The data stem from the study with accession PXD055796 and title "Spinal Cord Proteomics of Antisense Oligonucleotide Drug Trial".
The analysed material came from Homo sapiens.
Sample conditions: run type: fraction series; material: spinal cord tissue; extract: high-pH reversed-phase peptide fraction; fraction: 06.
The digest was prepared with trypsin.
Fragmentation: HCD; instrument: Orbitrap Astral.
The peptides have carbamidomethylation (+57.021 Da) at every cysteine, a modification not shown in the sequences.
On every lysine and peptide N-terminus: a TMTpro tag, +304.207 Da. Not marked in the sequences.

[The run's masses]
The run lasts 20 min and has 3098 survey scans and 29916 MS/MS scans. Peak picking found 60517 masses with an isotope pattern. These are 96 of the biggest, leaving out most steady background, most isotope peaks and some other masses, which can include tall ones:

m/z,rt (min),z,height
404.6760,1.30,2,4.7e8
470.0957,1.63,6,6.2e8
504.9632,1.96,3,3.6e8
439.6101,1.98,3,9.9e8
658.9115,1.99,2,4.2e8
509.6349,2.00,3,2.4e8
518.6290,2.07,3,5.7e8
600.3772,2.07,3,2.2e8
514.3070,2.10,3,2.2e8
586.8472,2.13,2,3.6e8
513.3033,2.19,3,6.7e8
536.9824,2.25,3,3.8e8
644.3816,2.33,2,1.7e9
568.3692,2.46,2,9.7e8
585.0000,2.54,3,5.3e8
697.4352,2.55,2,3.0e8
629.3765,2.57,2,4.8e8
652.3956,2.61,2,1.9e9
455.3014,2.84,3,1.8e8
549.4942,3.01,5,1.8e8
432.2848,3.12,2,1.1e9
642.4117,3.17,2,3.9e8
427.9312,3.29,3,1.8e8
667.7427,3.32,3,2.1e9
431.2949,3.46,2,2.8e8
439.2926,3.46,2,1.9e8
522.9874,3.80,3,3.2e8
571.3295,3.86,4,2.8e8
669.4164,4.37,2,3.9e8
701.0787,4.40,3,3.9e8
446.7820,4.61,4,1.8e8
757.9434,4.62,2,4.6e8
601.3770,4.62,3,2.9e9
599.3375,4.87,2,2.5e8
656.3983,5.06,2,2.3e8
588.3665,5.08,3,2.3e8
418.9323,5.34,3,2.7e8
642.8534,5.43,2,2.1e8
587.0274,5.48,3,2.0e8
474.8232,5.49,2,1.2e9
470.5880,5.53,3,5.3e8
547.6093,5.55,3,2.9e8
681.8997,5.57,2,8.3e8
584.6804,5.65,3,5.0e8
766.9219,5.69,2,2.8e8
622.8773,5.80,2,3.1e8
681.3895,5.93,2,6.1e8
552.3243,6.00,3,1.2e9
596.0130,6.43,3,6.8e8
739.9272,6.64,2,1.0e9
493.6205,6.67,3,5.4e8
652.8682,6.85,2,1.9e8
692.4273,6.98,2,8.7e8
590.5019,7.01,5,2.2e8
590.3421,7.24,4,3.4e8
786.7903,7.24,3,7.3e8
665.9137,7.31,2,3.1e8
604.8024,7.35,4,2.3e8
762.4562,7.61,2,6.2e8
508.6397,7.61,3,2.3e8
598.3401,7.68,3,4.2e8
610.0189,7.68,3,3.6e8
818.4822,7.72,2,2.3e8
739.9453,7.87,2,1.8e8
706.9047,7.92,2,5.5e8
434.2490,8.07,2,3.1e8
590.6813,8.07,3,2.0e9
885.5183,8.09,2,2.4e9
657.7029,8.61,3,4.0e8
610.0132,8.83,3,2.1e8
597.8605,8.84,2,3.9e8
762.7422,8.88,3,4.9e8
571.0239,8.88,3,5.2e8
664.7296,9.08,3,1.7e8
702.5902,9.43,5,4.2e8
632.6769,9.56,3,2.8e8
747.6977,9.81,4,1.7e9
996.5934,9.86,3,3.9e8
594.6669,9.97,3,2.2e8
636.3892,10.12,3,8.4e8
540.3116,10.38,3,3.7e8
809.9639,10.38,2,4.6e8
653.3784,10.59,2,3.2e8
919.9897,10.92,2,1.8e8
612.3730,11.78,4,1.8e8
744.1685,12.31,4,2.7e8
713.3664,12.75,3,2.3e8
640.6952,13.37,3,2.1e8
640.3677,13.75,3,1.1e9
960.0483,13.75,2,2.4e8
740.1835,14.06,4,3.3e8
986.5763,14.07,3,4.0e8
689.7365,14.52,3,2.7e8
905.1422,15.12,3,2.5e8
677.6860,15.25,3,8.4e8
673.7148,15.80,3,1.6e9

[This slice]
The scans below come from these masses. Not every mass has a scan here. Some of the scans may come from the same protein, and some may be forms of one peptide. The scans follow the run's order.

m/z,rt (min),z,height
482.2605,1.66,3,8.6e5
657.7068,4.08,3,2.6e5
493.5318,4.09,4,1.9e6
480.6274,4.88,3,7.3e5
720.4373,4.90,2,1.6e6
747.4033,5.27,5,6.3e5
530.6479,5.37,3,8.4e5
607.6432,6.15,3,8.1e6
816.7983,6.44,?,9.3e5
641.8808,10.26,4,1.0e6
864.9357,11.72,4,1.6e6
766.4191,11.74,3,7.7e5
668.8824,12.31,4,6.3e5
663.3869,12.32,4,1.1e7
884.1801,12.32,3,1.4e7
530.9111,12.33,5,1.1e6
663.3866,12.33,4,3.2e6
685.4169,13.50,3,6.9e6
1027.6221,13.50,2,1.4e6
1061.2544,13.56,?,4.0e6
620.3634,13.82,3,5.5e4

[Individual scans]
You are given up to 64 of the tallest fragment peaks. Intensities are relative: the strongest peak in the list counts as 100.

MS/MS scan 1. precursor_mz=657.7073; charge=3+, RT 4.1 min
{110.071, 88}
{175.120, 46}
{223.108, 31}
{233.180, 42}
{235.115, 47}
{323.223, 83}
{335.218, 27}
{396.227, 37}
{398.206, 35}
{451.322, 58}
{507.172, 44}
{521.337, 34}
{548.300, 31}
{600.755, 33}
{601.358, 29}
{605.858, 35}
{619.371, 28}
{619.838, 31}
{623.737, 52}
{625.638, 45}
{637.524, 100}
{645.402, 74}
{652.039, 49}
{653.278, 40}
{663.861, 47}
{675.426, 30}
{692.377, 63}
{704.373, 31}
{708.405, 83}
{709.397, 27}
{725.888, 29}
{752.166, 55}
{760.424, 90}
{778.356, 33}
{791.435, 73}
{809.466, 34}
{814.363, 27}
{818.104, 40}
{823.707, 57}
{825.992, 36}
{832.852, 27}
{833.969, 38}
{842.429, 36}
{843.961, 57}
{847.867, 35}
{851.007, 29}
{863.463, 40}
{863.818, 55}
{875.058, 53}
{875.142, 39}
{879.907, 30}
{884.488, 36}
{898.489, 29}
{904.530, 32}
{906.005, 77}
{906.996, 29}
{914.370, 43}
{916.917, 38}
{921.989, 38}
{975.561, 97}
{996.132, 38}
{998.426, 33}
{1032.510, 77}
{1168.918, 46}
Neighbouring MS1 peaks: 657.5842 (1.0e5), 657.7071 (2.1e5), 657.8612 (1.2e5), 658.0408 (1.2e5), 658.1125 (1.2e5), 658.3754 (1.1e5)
Identified fragments: 451.322 is y1 | 645.402 is y3 | 760.424 is y4 | 692.377 is b3 | 791.435 is b4 | 904.530 is b5 | 975.561 is b6 | 663.861 is b9²⁺ | 548.300 is b7-NH3²⁺ | 652.039 is p-NH3³⁺ | 110.071 is Imm-H
Ranking:
  NICVLAHVDHGK, probability 99%
Protein: Elongation factor-like GTPase 1 (EFL1, Q7Z2Z2)

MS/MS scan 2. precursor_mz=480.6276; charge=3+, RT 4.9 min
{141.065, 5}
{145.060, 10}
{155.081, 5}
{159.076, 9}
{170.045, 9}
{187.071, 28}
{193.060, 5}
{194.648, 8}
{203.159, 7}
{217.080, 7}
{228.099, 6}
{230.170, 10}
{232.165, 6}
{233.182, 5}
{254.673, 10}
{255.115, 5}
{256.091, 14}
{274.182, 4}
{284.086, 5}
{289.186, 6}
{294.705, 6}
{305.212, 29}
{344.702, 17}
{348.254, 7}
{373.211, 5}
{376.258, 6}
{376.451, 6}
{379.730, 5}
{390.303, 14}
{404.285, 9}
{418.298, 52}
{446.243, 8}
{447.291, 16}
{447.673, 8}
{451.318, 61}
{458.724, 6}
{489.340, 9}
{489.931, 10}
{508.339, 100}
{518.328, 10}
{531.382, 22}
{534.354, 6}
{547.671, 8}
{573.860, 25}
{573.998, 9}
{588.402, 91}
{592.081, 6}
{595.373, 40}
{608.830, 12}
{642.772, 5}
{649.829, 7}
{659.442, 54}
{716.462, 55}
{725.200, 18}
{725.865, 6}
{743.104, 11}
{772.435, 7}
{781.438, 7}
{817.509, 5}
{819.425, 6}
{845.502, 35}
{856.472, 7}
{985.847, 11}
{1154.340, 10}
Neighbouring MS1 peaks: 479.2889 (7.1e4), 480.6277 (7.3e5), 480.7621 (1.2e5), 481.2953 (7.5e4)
Identified fragments: 451.318 is y1 | 508.339 is y2 | 254.673 is y2²⁺ | 595.373 is y3 | 781.438 is y5 | 418.298 is b1 | 531.382 is b2 | 588.402 is b3 | 659.442 is b4 | 716.462 is b5 | 845.502 is b6 | 289.186 is y3-H2O²⁺ | 446.243 is y7-H2O²⁺ | 390.303 is a1 | 817.509 is a6 | 145.060 is internal SG | 159.076 is internal GE-CO | 187.071 is internal GE | 217.080 is internal ES | 305.212 is cleaved tag
Ranking:
  LLGAGESGK, probability 99%
Protein: Guanine nucleotide-binding protein G(i) subunit alpha-2 (GNAI2, P04899) (or a close relative)

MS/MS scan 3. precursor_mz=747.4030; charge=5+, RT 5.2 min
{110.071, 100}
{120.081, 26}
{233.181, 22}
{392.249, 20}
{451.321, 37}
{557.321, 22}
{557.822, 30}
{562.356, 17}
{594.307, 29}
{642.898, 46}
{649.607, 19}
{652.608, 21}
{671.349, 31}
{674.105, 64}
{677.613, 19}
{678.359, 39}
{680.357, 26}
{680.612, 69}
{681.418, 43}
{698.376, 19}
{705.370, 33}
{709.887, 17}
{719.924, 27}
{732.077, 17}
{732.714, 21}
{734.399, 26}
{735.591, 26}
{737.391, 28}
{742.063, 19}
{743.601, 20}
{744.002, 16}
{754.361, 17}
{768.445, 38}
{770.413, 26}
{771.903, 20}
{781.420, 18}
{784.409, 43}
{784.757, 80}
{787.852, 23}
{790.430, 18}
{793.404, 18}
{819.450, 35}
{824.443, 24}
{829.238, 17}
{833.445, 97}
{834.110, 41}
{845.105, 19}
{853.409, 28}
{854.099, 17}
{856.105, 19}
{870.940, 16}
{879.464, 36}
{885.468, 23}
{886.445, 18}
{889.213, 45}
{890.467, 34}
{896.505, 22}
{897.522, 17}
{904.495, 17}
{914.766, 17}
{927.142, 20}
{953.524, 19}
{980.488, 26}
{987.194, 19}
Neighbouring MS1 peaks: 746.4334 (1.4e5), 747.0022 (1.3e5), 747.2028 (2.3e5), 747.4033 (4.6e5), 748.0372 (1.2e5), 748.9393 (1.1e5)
Identified fragments: 451.321 is y1 | 681.418 is y3 | 768.445 is y4 | 896.505 is y5 | 392.249 is b1 | 594.307 is b3 | 557.321 is b5²⁺ | 833.445 is b17³⁺ | 562.356 is y2-H2O | 879.464 is y5-NH3 | 743.601 is p-NH3⁵⁺ | 110.071 is Imm-H | 120.081 is Imm-F | 557.822 is b5²⁺ M+1
Ranking:
  SSDSKPPSCSERPLTLFHTVQSTEK isolated at M+2, probability 90%
Protein: Rho GTPase-activating protein 26 (ARHGAP26, Q9UNA1)

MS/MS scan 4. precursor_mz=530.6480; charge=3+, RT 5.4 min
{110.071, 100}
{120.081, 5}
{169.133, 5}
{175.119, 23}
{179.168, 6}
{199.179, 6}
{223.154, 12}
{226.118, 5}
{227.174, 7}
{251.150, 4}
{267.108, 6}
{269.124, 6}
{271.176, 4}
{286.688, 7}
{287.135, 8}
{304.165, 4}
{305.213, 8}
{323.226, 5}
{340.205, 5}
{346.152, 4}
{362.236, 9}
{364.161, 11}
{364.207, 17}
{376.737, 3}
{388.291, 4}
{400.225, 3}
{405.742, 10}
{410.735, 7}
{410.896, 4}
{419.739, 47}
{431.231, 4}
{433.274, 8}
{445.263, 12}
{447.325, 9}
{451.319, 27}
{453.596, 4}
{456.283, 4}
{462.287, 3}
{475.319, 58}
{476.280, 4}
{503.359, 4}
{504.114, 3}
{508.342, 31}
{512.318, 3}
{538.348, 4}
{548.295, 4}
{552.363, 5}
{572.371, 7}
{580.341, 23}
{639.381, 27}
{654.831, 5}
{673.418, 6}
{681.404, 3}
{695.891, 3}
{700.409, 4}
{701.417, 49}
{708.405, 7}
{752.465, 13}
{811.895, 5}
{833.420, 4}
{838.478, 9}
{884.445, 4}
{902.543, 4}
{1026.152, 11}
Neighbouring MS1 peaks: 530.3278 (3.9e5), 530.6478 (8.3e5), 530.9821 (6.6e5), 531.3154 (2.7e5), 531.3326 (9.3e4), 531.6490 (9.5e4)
Identified fragments: 451.319 is y1 | 508.342 is y2 | 639.381 is y3 | 752.465 is y4 | 376.737 is y4²⁺ | 445.263 is y5²⁺ | 362.236 is b1 | 475.319 is b2 | 572.371 is b3 | 701.417 is b4 | 838.478 is b5 | 419.739 is b5²⁺ | 476.280 is b6²⁺ | 410.735 is b5-H2O²⁺ | 447.325 is a2 | 673.418 is a4 | 223.154 is internal HL-CO | 251.150 is internal HL | 267.108 is internal EH | 346.152 is internal PEH-H2O | 364.161 is internal PEH | 110.071 is Imm-H | 305.213 is cleaved tag
Ranking:
  GIPEHLMGK, probability 99%
Protein: Lysine-specific demethylase 3B (KDM3B, Q7LBC6)

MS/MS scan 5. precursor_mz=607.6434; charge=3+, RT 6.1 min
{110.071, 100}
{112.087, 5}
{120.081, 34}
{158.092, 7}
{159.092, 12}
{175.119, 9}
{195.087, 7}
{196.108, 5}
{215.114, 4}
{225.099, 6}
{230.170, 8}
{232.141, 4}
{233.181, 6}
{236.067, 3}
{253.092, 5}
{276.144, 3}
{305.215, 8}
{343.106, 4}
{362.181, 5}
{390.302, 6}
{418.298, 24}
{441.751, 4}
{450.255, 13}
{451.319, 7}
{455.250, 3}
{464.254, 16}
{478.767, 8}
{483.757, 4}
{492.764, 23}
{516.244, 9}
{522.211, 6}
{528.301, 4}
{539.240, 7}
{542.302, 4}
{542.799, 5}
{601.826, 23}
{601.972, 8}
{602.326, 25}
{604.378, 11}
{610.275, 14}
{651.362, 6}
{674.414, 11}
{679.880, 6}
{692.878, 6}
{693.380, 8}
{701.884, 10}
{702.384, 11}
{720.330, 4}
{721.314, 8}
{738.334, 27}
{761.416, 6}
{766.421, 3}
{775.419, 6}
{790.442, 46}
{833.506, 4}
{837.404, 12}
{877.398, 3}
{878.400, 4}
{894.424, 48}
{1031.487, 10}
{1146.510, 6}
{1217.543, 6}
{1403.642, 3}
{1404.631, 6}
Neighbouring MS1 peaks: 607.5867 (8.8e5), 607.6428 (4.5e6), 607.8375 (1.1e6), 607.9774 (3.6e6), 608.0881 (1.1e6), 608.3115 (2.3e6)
Identified fragments: 175.119 is y1 | 232.141 is y2 | 539.240 is y4 | 610.275 is y5 | 738.334 is y6 | 837.404 is y7 | 894.424 is y8 | 1031.487 is y9 | 516.244 is y9²⁺ | 1146.510 is y10 | 1217.543 is y11 | 418.298 is b1 | 604.378 is b2 | 790.442 is b4 | 464.254 is b5²⁺ | 492.764 is b6²⁺ | 542.302 is b7²⁺ | 158.092 is y1-NH3 | 215.114 is y2-NH3 | 362.181 is y3-NH3 | 522.211 is y4-NH3 | 721.314 is y6-NH3 | 877.398 is y8-NH3 | 455.250 is b5-H2O²⁺ | 483.757 is b6-H2O²⁺ | 390.302 is a1 | 601.972 is p-NH3³⁺ | 195.087 is internal HG | 225.099 is internal DH-CO | 253.092 is internal DH | 110.071 is Imm-H | 112.087 is Imm-R-NH3 | 120.081 is Imm-F | 159.092 is Imm-W | 305.215 is cleaved tag | 542.799 is b7²⁺ M+1 | 878.400 is y8-NH3 M+1
Ranking:
  LWADHGVQACFGR, probability 99%
Protein: Guanine nucleotide-binding protein G(i) subunit alpha-2 (GNAI2, P04899)

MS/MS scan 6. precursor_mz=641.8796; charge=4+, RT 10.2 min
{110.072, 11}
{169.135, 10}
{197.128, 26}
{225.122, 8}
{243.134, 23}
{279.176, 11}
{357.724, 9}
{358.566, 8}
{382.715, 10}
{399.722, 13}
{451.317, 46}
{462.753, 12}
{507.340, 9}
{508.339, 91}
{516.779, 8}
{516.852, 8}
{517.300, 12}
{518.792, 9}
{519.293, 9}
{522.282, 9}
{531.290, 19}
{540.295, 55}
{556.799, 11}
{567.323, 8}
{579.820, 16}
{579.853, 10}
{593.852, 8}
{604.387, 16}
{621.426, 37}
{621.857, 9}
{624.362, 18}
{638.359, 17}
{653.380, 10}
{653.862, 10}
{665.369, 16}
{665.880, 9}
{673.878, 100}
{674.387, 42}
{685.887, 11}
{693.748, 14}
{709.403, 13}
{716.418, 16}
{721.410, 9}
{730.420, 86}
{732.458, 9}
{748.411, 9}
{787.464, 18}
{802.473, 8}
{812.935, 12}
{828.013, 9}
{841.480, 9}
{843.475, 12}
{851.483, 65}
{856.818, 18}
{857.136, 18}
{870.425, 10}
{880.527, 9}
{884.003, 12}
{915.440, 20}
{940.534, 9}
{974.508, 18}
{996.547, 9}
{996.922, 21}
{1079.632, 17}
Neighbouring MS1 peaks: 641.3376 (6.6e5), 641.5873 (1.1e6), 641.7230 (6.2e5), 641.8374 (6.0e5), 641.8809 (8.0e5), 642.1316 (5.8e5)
Identified fragments: 451.317 is y1 | 508.339 is y2 | 621.426 is y3 | 841.480 is b5 | 540.295 is b7²⁺ | 638.359 is b9²⁺ | 673.878 is b10²⁺ | 730.420 is b11²⁺ | 851.483 is b13²⁺ | 604.387 is y3-NH3 | 732.458 is y4-H2O | 531.290 is b7-H2O²⁺ | 579.820 is b8-H2O²⁺ | 665.369 is b10-NH3²⁺ | 721.410 is b11-H2O²⁺ | 169.135 is internal PV-CO | 197.128 is internal PV | 225.122 is internal IE-H2O | 243.134 is internal IE | 110.072 is Imm-H
Ranking:
  HSAQIHTPVAIIELELGK, probability 99%
Protein: COMM domain-containing protein 1 (COMMD1, Q8N668)

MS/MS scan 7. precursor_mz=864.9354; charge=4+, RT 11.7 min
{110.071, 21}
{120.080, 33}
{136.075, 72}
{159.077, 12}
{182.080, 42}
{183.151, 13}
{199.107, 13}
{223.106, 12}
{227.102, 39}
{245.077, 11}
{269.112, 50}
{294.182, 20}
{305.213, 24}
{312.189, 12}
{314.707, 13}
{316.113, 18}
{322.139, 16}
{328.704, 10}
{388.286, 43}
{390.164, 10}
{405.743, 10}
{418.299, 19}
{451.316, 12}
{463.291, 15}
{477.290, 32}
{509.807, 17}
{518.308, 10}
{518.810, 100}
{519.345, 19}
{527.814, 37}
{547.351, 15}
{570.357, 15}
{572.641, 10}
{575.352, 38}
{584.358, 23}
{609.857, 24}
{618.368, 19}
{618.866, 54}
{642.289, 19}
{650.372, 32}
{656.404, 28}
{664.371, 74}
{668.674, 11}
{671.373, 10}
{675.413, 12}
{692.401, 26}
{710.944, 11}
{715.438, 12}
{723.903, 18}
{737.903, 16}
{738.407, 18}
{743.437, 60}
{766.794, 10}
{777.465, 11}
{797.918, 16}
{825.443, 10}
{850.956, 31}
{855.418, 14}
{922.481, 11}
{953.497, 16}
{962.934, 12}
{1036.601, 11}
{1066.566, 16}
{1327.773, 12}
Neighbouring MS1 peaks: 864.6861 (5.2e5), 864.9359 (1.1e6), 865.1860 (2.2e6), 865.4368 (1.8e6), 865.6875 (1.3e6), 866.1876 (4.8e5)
Identified fragments: 182.080 is y1 | 269.112 is y2 | 418.299 is b1 | 519.345 is b2 | 656.404 is b3 | 328.704 is b3²⁺ | 743.437 is b4 | 477.290 is b6²⁺ | 527.814 is b7²⁺ | 584.358 is b8²⁺ | 664.371 is b9²⁺ | 737.903 is b10²⁺ | 850.956 is b12²⁺ | 322.139 is y3-H2O | 1036.601 is b7-H2O | 518.810 is b7-H2O²⁺ | 575.352 is b8-H2O²⁺ | 715.438 is a4 | 159.077 is internal TG | 199.107 is internal PE-CO | 227.102 is internal PE | 245.077 is internal DE | 294.182 is internal PLT-H2O | 312.189 is internal PLT | 316.113 is internal DEA | 390.164 is internal PEY | 547.351 is internal NK | 675.413 is internal GANK | 825.443 is internal NKYD | 110.071 is Imm-H | 120.080 is Imm-F | 136.075 is Imm-Y | 305.213 is cleaved tag | 738.407 is b10²⁺ M+1
Ranking:
  ITHSPLTICFPEYTGANKYDEAASY, probability 99%
Protein: Guanine nucleotide-binding protein G(i) subunit alpha-2 (GNAI2, P04899)

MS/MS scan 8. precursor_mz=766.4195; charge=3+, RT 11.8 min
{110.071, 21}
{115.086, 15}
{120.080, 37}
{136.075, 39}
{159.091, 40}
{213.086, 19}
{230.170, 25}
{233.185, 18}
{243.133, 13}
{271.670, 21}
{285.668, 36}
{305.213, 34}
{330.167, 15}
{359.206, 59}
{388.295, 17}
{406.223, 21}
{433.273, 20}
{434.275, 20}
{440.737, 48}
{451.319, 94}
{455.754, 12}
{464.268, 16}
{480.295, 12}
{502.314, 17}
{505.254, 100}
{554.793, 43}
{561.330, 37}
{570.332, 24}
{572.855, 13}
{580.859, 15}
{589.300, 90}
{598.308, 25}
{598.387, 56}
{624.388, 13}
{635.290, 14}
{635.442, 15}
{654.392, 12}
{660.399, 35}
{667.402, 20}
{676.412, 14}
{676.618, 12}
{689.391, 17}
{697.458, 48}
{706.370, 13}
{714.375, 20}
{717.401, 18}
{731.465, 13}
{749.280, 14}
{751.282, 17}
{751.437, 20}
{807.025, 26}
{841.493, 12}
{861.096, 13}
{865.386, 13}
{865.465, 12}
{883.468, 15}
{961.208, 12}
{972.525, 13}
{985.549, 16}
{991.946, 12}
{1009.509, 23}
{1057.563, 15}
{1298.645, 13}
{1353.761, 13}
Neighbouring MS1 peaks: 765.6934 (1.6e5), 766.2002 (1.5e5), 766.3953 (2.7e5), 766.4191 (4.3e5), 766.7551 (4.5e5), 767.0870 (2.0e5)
Identified fragments: 451.319 is y1 | 598.387 is y2 | 697.458 is y3 | 433.273 is b1 | 570.332 is b2 | 285.668 is b2²⁺ | 717.401 is b3 | 359.206 is b3²⁺ | 440.737 is b4²⁺ | 1009.509 is b5 | 505.254 is b5²⁺ | 554.793 is b6²⁺ | 598.308 is b7²⁺ | 972.525 is y5-NH3 | 589.300 is b7-H2O²⁺ | 243.133 is internal LE | 330.167 is internal SLE | 110.071 is Imm-H | 120.080 is Imm-F | 136.075 is Imm-Y | 305.213 is cleaved tag
Ranking:
  QHFYEVSLEYVFK, probability 99%
Protein: Rho GTPase-activating protein 26 (ARHGAP26, Q9UNA1)

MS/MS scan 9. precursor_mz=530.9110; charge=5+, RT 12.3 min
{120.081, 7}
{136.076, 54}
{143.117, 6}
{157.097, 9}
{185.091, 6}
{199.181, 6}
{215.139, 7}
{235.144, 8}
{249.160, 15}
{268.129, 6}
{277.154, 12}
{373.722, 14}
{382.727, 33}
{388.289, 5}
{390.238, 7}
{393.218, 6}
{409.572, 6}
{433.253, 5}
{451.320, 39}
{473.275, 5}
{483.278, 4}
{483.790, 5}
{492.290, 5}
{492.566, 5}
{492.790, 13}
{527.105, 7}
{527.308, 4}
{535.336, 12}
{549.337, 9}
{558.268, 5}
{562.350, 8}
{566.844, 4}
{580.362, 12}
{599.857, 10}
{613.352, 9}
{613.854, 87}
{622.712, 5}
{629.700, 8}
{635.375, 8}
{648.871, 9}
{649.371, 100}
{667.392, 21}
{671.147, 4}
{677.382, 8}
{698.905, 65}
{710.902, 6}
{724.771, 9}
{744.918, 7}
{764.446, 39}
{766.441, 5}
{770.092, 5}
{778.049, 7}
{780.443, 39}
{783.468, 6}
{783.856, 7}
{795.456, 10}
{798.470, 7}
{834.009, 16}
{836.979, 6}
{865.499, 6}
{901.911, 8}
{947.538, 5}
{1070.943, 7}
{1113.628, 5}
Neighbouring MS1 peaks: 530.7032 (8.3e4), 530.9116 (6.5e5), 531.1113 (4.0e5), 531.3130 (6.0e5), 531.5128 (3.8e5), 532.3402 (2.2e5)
Identified fragments: 451.320 is y1 | 580.362 is y2 | 667.392 is y3 | 764.446 is y4 | 382.727 is y4²⁺ | 865.499 is y5 | 433.253 is y5²⁺ | 492.790 is b6²⁺ | 549.337 is b7²⁺ | 613.854 is b8²⁺ | 649.371 is b9²⁺ | 698.905 is b10²⁺ | 780.443 is b11²⁺ | 836.979 is b12²⁺ | 562.350 is y2-H2O | 373.722 is y4-H2O²⁺ | 783.468 is b4-NH3 | 483.790 is b6-H2O²⁺ | 527.308 is p-H2O⁵⁺ | 157.097 is internal PS-CO | 185.091 is internal PS | 215.139 is internal IT | 249.160 is internal YL-CO | 277.154 is internal YL | 390.238 is internal YLI | 136.076 is Imm-Y
Ranking:
  REPLPSLEAVYLITPSEK, probability 99%
Protein: Syntaxin-binding protein 1 (STXBP1, P61764)

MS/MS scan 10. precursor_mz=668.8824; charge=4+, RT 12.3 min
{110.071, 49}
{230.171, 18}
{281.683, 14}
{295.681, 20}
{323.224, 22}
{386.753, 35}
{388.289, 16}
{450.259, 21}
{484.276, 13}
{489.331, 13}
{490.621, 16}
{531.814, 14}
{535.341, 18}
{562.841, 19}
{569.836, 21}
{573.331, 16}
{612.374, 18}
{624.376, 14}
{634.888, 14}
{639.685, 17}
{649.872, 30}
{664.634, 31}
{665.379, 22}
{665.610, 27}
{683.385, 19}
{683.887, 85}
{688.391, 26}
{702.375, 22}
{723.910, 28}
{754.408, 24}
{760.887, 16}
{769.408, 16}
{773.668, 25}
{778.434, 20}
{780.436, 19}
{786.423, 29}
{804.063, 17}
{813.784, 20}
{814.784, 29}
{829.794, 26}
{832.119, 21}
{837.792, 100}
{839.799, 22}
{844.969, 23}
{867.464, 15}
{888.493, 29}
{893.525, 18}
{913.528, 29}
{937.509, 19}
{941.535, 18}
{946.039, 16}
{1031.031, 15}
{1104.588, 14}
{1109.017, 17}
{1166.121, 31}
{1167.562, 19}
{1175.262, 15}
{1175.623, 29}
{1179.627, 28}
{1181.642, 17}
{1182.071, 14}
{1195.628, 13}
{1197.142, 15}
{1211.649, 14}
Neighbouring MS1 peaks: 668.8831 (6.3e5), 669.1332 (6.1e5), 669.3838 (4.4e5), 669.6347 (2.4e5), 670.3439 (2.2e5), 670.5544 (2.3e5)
Identified fragments: 786.423 is y4 | 688.391 is y9²⁺ | 723.910 is y10²⁺ | 844.969 is y12²⁺ | 888.493 is y13²⁺ | 295.681 is b2²⁺ | 780.436 is b11²⁺ | 893.525 is b13²⁺ | 769.408 is y4-NH3 | 573.331 is b2-NH3 | 484.276 is b6-NH3²⁺ | 664.634 is p-NH3⁴⁺
Ranking:
  REPLPSLEAVYLITPSEK + a sodium ion in place of a proton (+21.982 Da) (site open), probability 35%
Protein: Syntaxin-binding protein 1 (STXBP1, P61764), if the peptide is right

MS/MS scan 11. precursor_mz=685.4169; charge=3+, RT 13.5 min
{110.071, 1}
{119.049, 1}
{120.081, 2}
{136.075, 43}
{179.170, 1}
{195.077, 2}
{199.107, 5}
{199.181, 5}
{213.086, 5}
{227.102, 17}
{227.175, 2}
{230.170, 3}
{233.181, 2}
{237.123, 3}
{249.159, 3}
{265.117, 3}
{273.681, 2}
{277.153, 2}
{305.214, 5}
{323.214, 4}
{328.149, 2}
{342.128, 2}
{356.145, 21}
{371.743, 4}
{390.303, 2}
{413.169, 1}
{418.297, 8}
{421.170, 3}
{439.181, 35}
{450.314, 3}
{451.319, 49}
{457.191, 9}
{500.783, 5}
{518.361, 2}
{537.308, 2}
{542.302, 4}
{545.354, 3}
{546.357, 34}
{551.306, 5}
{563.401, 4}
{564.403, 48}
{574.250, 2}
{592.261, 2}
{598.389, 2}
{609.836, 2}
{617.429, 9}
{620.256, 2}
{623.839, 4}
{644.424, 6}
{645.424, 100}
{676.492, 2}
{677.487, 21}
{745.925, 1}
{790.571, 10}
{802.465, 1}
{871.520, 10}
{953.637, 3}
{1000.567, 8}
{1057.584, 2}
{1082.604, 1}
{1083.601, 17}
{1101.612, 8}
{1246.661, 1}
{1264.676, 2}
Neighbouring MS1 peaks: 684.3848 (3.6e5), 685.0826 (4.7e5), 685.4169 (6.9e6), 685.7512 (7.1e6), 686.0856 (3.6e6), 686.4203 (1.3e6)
Identified fragments: 451.319 is y1 | 564.403 is y2 | 677.487 is y3 | 790.571 is y4 | 953.637 is y5 | 418.297 is b1 | 546.357 is b2 | 645.424 is b3 | 871.520 is b5 | 1000.567 is b6 | 1101.612 is b7 | 1264.676 is b8 | 1083.601 is b7-H2O | 1246.661 is b8-H2O | 390.303 is a1 | 518.361 is a2 | 617.429 is a3 | 199.107 is internal PE-CO | 199.181 is internal LI-CO | 227.102 is internal PE | 227.175 is internal LI | 237.123 is internal TY-CO | 249.159 is internal YL-CO | 265.117 is internal TY | 277.153 is internal YL | 356.145 is internal PEE | 457.191 is internal PEET | 620.256 is internal PEETY | 136.075 is Imm-Y | 305.214 is cleaved tag
Ranking:
  IQVPEETYLILK, probability 99%
Protein: Adenylate cyclase type 8 (ADCY8, P40145)

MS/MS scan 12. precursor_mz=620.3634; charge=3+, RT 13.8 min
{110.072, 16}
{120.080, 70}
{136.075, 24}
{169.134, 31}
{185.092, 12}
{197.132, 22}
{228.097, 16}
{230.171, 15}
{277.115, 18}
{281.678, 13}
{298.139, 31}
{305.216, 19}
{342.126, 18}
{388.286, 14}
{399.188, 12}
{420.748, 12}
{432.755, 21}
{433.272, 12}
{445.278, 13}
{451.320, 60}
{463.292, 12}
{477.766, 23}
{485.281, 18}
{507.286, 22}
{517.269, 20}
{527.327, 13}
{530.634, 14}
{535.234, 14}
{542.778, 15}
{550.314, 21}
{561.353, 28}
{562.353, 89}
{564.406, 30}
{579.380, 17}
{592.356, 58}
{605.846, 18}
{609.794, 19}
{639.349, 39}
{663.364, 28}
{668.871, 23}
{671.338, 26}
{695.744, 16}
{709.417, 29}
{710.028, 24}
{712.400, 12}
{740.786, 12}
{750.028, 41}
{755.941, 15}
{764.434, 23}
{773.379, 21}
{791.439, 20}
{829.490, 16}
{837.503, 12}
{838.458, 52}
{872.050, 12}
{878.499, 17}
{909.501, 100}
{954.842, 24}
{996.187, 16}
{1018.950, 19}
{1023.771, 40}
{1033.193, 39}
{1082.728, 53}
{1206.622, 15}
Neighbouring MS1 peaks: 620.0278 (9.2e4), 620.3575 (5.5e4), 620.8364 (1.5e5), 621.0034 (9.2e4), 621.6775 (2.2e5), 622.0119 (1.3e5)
Identified fragments: 451.320 is y1 | 564.406 is y2 | 837.503 is y5 | 562.353 is b3 | 709.417 is b4 | 838.458 is b5 | 909.501 is b6 | 445.278 is b2-H2O | 1206.622 is b9-H2O | 120.080 is Imm-F | 305.216 is cleaved tag
Ranking:
  ASVFEALDSALK, probability 99%
Protein: Sorbin and SH3 domain-containing protein 2 (SORBS2, O94875)

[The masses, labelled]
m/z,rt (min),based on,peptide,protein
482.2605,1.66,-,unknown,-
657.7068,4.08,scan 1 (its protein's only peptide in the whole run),NICVLAHVDHGK,EFL1 (rests on one peptide)
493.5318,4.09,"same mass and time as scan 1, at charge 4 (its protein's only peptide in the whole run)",NICVLAHVDHGK,EFL1 (rests on one peptide)
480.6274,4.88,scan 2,LLGAGESGK,GNAI2 (or a close relative)
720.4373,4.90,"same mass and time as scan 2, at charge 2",LLGAGESGK,GNAI2 (or a close relative)
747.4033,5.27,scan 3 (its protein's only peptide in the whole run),SSDSKPPSCSERPLTLFHTVQSTEK isolated at M+2,ARHGAP26 (rests on one peptide)
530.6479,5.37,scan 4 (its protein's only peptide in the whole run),GIPEHLMGK,KDM3B (rests on one peptide)
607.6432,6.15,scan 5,LWADHGVQACFGR,GNAI2
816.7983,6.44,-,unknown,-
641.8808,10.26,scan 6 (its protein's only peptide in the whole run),HSAQIHTPVAIIELELGK,COMMD1 (rests on one peptide)
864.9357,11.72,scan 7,ITHSPLTICFPEYTGANKYDEAASY,GNAI2
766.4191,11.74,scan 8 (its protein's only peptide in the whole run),QHFYEVSLEYVFK,ARHGAP26 (rests on one peptide)
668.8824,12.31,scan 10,REPLPSLEAVYLITPSEK with a sodium ion in place of a proton (+21.982 Da) (unlocalised) (only a guess),"STXBP1, if the peptide is right"
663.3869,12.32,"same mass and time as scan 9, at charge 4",REPLPSLEAVYLITPSEK,STXBP1
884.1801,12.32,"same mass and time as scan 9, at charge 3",REPLPSLEAVYLITPSEK,STXBP1
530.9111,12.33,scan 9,REPLPSLEAVYLITPSEK,STXBP1
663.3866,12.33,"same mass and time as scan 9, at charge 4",REPLPSLEAVYLITPSEK,STXBP1
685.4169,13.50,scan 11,IQVPEETYLILK,ADCY8
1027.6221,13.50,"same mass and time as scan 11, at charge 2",IQVPEETYLILK,ADCY8
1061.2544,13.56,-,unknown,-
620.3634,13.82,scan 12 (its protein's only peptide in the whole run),ASVFEALDSALK,SORBS2 (rests on one peptide)

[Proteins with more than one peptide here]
- Scans 2, 5 and 7: 3 peptides of Guanine nucleotide-binding protein G(i) subunit alpha-2 (GNAI2, P04899). These scans cover residues 38-46, 131-143 and 279-303 of its 355 residues. 1 of the peptides could also come from a close relative.
- Scans 3 and 8: 2 peptides of Rho GTPase-activating protein 26 (ARHGAP26, Q9UNA1). These scans cover residues 172-184 and 588-612 of its 814 residues.